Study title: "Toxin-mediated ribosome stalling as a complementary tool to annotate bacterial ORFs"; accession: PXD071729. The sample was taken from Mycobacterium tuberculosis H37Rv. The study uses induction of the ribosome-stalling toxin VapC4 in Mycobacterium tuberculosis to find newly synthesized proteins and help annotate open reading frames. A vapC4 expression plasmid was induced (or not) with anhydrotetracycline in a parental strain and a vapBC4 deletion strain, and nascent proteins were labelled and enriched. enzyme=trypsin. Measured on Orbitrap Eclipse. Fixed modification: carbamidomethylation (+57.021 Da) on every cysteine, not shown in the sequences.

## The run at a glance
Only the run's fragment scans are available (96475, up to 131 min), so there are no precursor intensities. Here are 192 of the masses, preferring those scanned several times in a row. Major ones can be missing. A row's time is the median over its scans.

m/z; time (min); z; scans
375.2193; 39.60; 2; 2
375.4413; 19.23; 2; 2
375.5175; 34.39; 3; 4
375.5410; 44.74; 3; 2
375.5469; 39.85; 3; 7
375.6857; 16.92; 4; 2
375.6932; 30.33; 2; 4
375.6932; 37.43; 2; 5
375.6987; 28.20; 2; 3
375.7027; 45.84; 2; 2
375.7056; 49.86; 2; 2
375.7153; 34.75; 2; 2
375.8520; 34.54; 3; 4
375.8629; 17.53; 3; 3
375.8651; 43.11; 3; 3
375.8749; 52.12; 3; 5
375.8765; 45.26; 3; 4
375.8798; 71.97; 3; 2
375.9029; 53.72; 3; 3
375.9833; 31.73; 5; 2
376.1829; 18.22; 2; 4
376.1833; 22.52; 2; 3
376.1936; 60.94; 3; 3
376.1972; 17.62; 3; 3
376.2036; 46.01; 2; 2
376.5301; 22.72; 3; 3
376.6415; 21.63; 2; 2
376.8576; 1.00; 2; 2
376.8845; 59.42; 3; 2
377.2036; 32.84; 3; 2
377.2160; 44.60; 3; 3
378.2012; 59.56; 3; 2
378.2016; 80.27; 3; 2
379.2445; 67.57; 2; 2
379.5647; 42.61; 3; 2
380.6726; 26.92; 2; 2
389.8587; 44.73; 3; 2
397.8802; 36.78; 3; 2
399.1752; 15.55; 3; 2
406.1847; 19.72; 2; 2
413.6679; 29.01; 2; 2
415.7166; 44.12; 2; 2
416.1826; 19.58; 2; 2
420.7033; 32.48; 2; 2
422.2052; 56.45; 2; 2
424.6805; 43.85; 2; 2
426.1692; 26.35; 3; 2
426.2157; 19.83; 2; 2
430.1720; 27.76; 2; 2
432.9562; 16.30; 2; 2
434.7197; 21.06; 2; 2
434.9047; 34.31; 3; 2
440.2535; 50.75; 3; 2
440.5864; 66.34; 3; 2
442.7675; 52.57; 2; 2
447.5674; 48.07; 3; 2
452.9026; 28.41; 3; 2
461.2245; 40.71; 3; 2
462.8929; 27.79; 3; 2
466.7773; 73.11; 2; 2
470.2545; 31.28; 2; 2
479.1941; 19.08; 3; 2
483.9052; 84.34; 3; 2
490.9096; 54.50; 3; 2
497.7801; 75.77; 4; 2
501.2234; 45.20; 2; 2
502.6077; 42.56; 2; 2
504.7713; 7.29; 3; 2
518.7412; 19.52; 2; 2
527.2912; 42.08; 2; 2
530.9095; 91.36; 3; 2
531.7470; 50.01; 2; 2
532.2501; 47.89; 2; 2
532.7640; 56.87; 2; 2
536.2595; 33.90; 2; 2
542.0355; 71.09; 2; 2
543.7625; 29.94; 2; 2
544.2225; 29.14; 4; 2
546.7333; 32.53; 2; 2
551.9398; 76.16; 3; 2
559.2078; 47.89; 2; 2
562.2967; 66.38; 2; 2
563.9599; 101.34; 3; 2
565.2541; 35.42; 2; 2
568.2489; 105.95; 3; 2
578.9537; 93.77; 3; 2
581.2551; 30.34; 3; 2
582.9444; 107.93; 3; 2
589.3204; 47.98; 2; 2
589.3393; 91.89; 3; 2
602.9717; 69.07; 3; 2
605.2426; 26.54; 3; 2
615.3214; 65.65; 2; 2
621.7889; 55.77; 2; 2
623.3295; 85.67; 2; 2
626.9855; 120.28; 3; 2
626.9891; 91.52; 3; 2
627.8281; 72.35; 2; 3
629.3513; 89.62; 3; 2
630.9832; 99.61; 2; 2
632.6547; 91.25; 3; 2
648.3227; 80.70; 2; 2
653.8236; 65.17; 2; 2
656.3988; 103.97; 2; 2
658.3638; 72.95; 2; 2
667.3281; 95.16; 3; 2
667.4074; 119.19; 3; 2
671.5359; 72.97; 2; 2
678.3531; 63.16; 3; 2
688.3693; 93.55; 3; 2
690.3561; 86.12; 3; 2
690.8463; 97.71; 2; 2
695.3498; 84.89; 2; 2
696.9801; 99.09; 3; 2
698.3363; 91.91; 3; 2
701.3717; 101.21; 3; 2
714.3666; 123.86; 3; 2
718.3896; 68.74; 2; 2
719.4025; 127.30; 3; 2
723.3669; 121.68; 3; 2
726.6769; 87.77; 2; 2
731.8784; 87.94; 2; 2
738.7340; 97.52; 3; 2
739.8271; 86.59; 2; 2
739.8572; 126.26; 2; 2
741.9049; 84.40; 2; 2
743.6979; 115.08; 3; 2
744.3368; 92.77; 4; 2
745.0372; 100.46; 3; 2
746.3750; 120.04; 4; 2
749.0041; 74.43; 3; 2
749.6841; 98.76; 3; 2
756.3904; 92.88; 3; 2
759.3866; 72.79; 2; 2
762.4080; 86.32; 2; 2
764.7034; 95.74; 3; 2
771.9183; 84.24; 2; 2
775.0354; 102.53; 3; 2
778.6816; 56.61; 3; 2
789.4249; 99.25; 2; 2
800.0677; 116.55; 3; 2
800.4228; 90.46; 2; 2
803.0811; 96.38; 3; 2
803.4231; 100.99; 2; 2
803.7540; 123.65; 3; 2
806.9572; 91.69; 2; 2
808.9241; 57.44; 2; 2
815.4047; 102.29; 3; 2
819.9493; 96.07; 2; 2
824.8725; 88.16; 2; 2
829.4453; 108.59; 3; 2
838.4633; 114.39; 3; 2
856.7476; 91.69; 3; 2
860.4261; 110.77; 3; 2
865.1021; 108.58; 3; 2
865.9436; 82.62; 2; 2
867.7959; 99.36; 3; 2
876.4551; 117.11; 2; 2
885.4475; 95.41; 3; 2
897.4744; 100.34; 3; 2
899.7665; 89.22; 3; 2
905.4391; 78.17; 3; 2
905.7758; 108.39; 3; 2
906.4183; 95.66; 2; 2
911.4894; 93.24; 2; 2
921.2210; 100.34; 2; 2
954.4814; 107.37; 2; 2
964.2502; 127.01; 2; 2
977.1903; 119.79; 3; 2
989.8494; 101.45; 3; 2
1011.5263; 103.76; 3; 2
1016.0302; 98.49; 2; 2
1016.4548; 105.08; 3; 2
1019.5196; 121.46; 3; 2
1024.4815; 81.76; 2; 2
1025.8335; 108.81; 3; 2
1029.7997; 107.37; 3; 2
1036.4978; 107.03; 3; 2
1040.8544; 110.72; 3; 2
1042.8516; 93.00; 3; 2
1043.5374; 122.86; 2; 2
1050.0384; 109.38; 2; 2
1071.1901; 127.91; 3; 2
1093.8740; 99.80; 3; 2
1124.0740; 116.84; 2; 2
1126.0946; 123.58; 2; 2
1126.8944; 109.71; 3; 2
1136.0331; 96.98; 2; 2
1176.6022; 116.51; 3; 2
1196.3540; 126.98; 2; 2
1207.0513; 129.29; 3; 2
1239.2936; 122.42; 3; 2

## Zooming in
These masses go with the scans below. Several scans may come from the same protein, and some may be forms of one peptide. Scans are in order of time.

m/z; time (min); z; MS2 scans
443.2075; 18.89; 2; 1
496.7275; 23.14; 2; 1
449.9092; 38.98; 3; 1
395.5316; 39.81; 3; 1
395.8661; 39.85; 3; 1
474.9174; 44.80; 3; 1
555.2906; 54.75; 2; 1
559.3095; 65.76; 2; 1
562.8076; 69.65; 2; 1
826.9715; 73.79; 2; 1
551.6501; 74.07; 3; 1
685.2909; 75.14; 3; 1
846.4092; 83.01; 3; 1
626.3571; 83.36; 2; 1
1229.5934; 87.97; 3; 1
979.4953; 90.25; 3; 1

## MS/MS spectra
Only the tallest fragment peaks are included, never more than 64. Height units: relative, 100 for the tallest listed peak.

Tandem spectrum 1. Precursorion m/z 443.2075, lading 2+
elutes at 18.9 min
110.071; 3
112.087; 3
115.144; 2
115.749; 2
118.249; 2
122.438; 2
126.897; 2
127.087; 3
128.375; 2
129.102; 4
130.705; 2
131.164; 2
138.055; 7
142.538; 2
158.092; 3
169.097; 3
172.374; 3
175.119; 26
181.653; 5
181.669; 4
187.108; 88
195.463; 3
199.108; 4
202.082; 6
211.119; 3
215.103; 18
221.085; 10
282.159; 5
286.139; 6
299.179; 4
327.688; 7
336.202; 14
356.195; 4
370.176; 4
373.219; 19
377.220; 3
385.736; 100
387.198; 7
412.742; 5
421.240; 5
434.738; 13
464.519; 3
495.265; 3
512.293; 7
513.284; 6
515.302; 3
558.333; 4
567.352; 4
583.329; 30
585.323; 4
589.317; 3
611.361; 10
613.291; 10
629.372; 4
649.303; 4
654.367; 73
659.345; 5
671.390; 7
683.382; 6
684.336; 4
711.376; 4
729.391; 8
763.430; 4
Matched peaks:
112.087  Imm-R-17
158.092  y1-17
175.119  y1
202.082  b2
370.176  b4
387.198  y3
613.291  y5
684.336  y6
Candidates:
#1 SNAPEPDR | strong, 90%
Source protein: Probable conserved membrane protein (Rv0361, O06311)

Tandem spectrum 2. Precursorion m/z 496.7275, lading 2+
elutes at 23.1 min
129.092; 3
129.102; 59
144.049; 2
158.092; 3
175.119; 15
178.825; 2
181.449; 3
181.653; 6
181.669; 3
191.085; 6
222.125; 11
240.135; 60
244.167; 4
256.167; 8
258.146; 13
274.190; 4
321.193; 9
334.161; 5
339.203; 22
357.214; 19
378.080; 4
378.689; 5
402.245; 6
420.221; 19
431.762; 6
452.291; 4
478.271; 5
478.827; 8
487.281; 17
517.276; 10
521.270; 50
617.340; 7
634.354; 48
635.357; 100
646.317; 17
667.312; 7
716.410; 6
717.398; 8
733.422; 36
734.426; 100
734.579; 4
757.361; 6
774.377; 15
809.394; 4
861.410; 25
Matched peaks:
158.092  y1-17
175.119  y1
191.085  a2
274.190  y2
378.689  y6-18(2+)
402.245  y3
517.276  y4
646.317  y5
757.361  y6-17
774.377  y6
861.410  y7
Candidates:
#1 MSQEDQVR | strong, 90%
Source protein: Probable conserved membrane protein (Rv0361, O06311)

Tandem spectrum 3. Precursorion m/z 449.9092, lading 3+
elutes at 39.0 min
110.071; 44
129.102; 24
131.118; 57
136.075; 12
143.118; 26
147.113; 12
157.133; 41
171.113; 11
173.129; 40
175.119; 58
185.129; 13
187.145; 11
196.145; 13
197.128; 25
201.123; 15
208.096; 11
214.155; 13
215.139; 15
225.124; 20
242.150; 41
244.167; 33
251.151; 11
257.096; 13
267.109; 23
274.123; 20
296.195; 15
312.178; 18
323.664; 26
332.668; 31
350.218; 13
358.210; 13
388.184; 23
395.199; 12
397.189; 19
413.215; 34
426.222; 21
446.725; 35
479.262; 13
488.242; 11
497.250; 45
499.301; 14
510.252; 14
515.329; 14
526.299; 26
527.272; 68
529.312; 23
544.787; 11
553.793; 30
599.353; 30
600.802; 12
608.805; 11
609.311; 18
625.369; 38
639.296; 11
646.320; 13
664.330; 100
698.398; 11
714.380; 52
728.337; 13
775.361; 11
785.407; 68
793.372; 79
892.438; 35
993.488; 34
Matched peaks:
110.071  Imm-H
173.129  int(TV-28)
175.119  y1
187.145  int(LT-28)
197.128  int(LT-18)
201.123  int(TV)
214.155  a2
215.139  int(LT)
225.124  b2-17
242.150  b2
267.109  int(EH)
312.178  y2
323.664  y5-18(2+)
332.668  y5(2+)
388.184  y6-18(2+)
397.189  y6(2+)
426.222  y3
446.725  y7(2+)
488.242  y8-18(2+)
497.250  y8(2+)
527.272  y4
544.787  y9-18(2+)
553.793  y9(2+)
609.311  y10-17(2+)
646.320  y5-18
664.330  y5
775.361  y6-18
793.372  y6
892.438  y7
993.488  y8
Candidates:
#1 LQLTVEHTNHR | very strong, 99%
Source protein: Conserved protein (Rv3218, O05848)

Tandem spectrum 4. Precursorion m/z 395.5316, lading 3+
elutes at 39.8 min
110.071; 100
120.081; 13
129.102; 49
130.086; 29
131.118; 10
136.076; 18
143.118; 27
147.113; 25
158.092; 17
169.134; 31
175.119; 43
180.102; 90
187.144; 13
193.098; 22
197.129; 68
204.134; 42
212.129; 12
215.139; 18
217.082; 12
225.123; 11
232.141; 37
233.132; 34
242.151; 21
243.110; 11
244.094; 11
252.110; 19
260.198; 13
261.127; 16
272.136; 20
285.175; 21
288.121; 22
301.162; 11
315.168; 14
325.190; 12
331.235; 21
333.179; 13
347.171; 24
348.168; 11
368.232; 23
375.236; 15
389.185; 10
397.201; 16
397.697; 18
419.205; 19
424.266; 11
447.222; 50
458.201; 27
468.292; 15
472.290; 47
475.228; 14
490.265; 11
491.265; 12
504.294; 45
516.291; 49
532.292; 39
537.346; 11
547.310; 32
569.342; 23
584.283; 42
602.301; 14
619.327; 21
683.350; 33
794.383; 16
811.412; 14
Matched peaks:
110.071  Imm-H
120.081  Imm-F
158.092  y1-17
175.119  y1
232.141  y2
347.171  y3
458.201  y4-17
475.228  y4
Candidates:
#1 NTHPFLQDGR | weak, 50%
Source protein: Conserved protein (Rv1061, O53409), if the peptide is right

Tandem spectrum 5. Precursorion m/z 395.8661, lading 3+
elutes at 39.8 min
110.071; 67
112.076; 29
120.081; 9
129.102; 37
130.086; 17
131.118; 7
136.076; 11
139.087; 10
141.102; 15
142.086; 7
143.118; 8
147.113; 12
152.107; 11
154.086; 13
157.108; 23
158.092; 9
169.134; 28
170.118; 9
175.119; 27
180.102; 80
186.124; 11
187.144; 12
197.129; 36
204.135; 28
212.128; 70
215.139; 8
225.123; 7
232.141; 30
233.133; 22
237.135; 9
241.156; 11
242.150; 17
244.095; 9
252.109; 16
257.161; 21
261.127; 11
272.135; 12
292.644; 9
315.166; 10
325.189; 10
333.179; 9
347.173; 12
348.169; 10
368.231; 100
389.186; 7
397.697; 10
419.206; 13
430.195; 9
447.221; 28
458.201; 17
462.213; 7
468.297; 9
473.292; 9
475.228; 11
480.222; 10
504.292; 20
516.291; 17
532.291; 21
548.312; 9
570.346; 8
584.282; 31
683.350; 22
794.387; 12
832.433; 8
Matched peaks:
110.071  Imm-H
120.081  Imm-F
157.108  y1-18
158.092  y1-17
175.119  y1
232.141  y2
347.173  y3
458.201  y4-17
475.228  y4
832.433  y7
Candidates:
#1 NTHPFLQDGR as its M+1 isotope | moderate, 70%
Source protein: Conserved protein (Rv1061, O53409), if the peptide is right

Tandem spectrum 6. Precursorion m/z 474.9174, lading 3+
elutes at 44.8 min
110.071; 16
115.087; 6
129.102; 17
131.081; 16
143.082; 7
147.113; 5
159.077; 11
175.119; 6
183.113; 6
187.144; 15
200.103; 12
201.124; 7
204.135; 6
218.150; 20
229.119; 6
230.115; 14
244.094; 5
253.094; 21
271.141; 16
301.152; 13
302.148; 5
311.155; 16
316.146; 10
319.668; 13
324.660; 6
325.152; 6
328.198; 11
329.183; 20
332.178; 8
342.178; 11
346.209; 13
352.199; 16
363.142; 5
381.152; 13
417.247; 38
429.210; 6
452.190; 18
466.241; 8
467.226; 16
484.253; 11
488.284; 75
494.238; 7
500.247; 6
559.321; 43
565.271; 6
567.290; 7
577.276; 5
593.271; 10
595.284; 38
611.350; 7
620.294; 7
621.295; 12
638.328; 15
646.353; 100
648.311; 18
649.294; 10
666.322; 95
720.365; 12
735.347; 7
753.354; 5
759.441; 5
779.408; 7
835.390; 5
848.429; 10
Matched peaks:
175.119  y1
183.113  b2-18
201.124  b2
316.146  y5-17(2+)
324.660  y5(2+)
848.429  y7-18
Candidates:
#1 SIGQAVFAADRMR as its M+1 isotope | very weak, 25%
Source protein: Probable periplasmic iron-transport lipoprotein (fecB2, L7N6B2), if the peptide is right

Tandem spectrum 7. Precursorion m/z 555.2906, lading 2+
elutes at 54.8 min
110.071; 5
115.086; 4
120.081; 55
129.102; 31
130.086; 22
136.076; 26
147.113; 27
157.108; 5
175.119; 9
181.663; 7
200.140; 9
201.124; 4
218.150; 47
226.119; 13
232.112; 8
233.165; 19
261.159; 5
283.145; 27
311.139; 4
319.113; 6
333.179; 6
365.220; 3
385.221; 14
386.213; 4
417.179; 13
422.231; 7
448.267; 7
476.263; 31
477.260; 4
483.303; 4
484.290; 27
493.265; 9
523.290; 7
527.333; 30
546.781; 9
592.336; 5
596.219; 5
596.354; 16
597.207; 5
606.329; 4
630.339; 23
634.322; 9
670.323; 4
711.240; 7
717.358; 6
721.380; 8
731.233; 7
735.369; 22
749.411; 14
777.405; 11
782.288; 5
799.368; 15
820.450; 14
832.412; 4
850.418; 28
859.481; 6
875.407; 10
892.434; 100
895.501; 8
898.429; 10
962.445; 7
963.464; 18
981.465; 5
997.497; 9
Matched peaks:
120.081  Imm-F
129.102  y1-18
130.086  y1-17
147.113  y1
200.140  y2-18
201.124  y2-17
218.150  y2
226.119  int(APG)
333.179  y3
417.179  int(PGFD)
448.267  a4
476.263  b4
546.781  precursor-17(2+)
630.339  b6
634.322  y6
749.411  a7
777.405  b7
875.407  b8-17
892.434  b8
963.464  b9
Candidates:
#1 RFTAPGFDAK | very strong, 98%
Source protein: Probable conserved membrane protein (Rv0361, O06311)
Likely co-fragmented peptide: FYEM[+15.9949]TGFAK, charge 2, m/z 555.25; its peaks: b2 311.139, y3 365.220, y5 523.290, y6 670.323, y7 799.368

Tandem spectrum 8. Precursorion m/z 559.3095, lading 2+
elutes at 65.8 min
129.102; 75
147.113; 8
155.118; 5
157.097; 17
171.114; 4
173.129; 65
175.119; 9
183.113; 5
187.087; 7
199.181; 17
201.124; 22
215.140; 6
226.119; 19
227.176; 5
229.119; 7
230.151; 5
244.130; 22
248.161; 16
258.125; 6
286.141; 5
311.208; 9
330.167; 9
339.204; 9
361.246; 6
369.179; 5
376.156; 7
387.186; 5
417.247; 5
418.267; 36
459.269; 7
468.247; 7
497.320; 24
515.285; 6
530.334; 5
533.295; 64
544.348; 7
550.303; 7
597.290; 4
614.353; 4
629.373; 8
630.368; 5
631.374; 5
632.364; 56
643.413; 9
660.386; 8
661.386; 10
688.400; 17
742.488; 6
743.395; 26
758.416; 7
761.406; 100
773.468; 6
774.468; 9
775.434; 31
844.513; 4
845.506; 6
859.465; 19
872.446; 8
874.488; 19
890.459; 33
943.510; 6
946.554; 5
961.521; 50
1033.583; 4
Matched peaks:
175.119  y1
226.119  b2-18
244.130  b2
468.247  b5-18
550.303  precursor-18(2+)
632.364  y5
874.488  y8
943.510  b9
Candidates:
#1 DKGGKVTAWR | very weak, 25%
Source protein: Conserved protein (Rv3218, O05848), if the peptide is right
Likely co-fragmented peptide: AWTEAVIGNR, charge 2, m/z 558.79; its peaks: b2 258.125, y4 459.269, y6 629.373, y7 758.416, y8 859.465

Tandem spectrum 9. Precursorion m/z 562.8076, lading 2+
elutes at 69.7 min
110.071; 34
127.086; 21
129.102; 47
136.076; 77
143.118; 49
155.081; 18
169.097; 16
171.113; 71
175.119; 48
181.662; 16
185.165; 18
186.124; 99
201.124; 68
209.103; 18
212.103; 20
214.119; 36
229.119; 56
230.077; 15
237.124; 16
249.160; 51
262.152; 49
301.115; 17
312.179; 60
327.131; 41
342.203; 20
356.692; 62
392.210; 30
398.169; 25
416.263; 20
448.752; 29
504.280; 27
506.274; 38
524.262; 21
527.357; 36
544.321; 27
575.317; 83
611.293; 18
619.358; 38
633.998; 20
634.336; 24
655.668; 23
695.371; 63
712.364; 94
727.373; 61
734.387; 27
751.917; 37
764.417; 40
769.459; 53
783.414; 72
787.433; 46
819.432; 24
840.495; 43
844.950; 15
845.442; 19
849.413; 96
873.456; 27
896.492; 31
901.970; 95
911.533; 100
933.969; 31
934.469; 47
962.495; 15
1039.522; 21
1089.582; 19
Matched peaks:
110.071  Imm-H
175.119  y1
201.124  a2
229.119  b2
262.152  y2
342.203  b3
356.692  y6(2+)
392.210  y7(2+)
448.752  y8(2+)
504.280  y4
575.317  y5
783.414  y7
896.492  y8
Candidates:
#1 DLLAHALESR | very strong, 99%
Source protein: Conserved protein (Rv3218, O05848)
Likely co-fragmented peptide: YLDDLPAYR, charge 2, m/z 563.28; its peaks: y4 506.274, y5 619.358, y6 734.387, y7 849.413, y8 962.495

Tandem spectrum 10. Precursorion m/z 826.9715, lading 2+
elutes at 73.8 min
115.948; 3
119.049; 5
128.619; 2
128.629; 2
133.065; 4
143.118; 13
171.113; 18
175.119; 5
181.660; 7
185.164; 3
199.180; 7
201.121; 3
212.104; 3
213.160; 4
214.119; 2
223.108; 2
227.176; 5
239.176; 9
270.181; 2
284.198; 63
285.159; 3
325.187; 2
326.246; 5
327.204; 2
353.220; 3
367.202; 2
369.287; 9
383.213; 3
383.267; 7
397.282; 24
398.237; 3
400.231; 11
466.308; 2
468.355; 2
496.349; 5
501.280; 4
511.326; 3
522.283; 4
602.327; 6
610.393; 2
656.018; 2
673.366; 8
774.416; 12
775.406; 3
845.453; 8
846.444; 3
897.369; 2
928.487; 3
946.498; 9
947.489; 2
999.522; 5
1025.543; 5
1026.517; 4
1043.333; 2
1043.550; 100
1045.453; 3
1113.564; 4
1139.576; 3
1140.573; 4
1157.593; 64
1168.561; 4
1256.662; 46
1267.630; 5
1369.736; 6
Matched peaks:
143.118  a2
171.113  b2
175.119  y1
185.164  int(VL-28)
199.180  int(LI-28)
212.104  int(NP)
213.160  int(VL)
214.119  int(VN)
227.176  int(LI)
284.198  b3
326.246  int(VLI)
327.204  int(IVN)
369.287  a4
397.282  b4
400.231  y4
468.355  a5
496.349  b5
501.280  y5
522.283  y11(2+)
602.327  y6
610.393  b6
673.366  y7
774.416  y8
845.453  y9
928.487  y10-18
946.498  y10
1025.543  y11-18
1026.517  y11-17
1043.550  y11
1139.576  y12-18
1140.573  y12-17
1157.593  y12
1256.662  y13
1369.736  y14
Candidates:
#1 AVLIVNPTATATTPAGR | very strong, 99%
Source protein: Conserved protein (Rv3218, O05848)

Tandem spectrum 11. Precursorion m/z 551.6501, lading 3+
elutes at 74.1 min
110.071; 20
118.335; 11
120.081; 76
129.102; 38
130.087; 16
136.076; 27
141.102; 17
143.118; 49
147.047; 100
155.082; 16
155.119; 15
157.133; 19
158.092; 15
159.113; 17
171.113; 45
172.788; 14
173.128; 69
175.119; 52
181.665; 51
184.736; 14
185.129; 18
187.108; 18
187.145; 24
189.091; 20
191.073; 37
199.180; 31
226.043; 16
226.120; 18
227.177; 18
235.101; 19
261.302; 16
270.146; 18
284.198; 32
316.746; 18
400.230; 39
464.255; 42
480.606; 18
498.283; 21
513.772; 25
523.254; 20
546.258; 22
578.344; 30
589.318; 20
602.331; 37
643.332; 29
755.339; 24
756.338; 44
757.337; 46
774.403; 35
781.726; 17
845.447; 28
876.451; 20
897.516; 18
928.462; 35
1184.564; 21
The same neutral mass as scan 10, in a different charge state and at about the same time. The peaks in common include that scan's b2, b3, y1, y4, y6, y8 and y9.
Matched peaks:
143.118  a2
158.092  y1-17
171.113  b2
175.119  y1
226.120  int(PAG)
270.146  int(PTA)
284.198  b3
400.230  y4
602.331  y6
774.403  y8
845.447  y9
Candidates:
#1 AVLIVNPTATATTPAGR | strong, 90%
Source protein: Conserved protein (Rv3218, O05848)

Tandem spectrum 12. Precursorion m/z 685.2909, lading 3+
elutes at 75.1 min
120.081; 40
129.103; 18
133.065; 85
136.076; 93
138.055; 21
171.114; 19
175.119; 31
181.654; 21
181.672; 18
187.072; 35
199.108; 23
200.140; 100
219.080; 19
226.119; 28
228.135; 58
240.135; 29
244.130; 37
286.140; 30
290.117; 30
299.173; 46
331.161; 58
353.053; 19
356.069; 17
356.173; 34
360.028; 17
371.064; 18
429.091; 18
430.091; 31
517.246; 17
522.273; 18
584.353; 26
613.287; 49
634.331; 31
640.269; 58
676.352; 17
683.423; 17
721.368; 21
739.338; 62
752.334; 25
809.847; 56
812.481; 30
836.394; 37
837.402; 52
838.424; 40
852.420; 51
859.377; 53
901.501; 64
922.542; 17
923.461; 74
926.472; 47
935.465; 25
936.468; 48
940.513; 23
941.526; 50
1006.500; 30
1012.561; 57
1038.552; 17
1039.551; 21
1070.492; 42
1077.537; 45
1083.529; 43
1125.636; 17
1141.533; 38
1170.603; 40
Matched peaks:
136.076  Imm-Y
175.119  y1
613.287  y9(2+)
752.334  y11(2+)
809.847  y12(2+)
859.377  y13(2+)
Candidates:
#1 DGYVDYDERDWAETYR as its M+1 isotope | strong, 85%
Source protein: Probable conserved membrane protein (Rv0361, O06311)

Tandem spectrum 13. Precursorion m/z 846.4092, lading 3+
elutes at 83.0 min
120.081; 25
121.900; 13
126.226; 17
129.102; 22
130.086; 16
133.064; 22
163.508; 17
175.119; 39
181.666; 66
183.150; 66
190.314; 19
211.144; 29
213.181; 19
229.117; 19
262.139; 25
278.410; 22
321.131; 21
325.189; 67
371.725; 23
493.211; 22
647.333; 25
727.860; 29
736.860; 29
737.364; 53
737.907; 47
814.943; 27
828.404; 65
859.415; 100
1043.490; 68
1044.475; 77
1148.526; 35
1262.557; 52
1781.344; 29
Matched peaks: no assignments
Candidates: unknown

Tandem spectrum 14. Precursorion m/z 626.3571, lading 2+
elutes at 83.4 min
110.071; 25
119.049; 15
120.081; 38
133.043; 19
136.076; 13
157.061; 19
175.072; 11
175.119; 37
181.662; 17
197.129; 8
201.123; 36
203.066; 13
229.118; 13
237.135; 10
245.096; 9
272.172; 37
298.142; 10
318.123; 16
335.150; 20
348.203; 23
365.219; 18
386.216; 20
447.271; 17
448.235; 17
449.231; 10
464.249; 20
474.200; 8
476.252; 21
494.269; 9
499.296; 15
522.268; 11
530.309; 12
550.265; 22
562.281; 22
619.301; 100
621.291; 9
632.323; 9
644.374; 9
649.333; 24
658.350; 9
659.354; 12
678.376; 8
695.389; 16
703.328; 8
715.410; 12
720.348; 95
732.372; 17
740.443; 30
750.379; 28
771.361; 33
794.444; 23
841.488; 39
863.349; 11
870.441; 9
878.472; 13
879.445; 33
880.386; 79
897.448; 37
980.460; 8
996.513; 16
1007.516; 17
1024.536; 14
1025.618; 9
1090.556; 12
Matched peaks:
175.119  y1
298.142  b3
386.216  y3
494.269  b5-18
499.296  y4
740.443  y6
841.488  y7
1025.618  y9
Candidates:
#1 EPALTLQLPNR | strong, 90%
Source protein: Conserved protein (Rv3218, O05848)
Likely co-fragmented peptide: SDPLHVTFVCTGNICR, charge 3, m/z 625.97; its peaks: b2 203.066, y2 335.150, y3 448.235, b5 550.265, y4 562.281, y5 619.301, b6 649.333, y6 720.348, b7 750.379, b8 897.448, b9 996.513

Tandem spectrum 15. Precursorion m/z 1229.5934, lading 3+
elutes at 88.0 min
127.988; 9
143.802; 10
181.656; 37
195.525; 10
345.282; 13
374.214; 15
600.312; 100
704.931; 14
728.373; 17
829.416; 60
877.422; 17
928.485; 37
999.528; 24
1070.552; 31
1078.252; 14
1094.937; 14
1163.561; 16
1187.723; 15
Matched peaks:
374.214  y3
600.312  y5
728.373  y6
829.416  y7
928.485  y8
999.528  y9
1070.552  y10
Candidates:
#1 TESYPLVPHDAETETVVITTSDNDAAVTQPEAQR as its M+2 isotope | weak, 60%
Source protein: Probable conserved membrane protein (Rv0361, O06311), if the peptide is right

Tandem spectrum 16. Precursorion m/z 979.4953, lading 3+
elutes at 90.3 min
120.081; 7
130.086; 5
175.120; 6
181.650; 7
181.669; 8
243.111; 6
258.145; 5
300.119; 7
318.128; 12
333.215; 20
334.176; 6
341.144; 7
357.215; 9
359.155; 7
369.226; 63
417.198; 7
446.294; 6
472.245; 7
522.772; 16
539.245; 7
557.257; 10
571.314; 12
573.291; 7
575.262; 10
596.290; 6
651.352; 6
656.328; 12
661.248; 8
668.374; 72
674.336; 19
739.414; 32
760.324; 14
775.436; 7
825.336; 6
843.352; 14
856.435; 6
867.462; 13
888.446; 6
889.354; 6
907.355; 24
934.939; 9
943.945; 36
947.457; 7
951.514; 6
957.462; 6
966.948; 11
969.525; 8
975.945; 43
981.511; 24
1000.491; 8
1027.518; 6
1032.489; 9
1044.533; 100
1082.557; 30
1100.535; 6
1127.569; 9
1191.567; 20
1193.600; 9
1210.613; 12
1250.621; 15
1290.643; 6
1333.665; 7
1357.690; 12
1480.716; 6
Matched peaks:
120.081  Imm-F
175.120  y1
341.144  b3-18
359.155  b3
369.226  y3
571.314  b5
651.352  y6-17
668.374  y6
739.414  y7
867.462  y8
981.511  y9
1082.557  y10
1193.600  y11-17
1210.613  y11
1250.621  b12
1333.665  b13-18
1357.690  y12
1480.716  b14
Candidates:
#1 ETQVIVTAHEAATEVFQTNQAPTTPPR | very strong, 99%
Source protein: Probable conserved membrane protein (Rv0361, O06311)
Likely co-fragmented peptide: TTDVTGVVTLPEGTEM[+15.9949]VM[+15.9949]PGDNTNISVK, charge 3, m/z 979.81; its peaks: b3 318.128, y3 333.215, b4 417.198, y4 446.294, b7 674.336, y7 775.436, y10 1044.533, y11 1191.567, y12 1290.643

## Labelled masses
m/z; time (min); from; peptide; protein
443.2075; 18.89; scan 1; SNAPEPDR; Probable conserved membrane protein (O06311)
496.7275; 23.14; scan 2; MSQEDQVR; Probable conserved membrane protein (O06311)
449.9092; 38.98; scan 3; LQLTVEHTNHR; Conserved protein (O05848)
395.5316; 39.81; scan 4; NTHPFLQDGR (only a guess); Conserved protein (O53409), if the peptide is right
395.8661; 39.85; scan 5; NTHPFLQDGR as its M+1 isotope (uncertain); Conserved protein (O53409), if the peptide is right
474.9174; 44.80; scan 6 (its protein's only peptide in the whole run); SIGQAVFAADRMR as its M+1 isotope (only a guess); fecB2, if the peptide is right (rests on one peptide)
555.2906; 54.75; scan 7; RFTAPGFDAK; Probable conserved membrane protein (O06311)
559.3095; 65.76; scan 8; DKGGKVTAWR (only a guess); Conserved protein (O05848), if the peptide is right
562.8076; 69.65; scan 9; DLLAHALESR; Conserved protein (O05848)
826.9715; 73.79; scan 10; AVLIVNPTATATTPAGR; Conserved protein (O05848)
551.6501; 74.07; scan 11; AVLIVNPTATATTPAGR; Conserved protein (O05848)
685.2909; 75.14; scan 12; DGYVDYDERDWAETYR as its M+1 isotope; Probable conserved membrane protein (O06311)
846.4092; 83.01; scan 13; not assigned; -
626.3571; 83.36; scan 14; EPALTLQLPNR; Conserved protein (O05848)
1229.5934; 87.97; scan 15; TESYPLVPHDAETETVVITTSDNDAAVTQPEAQR as its M+2 isotope (uncertain); Probable conserved membrane protein (O06311), if the peptide is right
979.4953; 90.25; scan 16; ETQVIVTAHEAATEVFQTNQAPTTPPR; Probable conserved membrane protein (O06311)

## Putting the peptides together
- Scans 1, 2, 7, 12 and 16: 5 peptides of Probable conserved membrane protein (Rv0361, O06311). These scans cover residues 2-9, 67-103, 164-171 and 199-214 of its 275 residues. Scan 15 may belong here too.
- Scans 3, 9, 10, 11 and 14: 4 peptides of Conserved protein (Rv3218, O05848). These scans cover residues 3-40 and 189-199 of its 321 residues. Scan 8 may belong here too.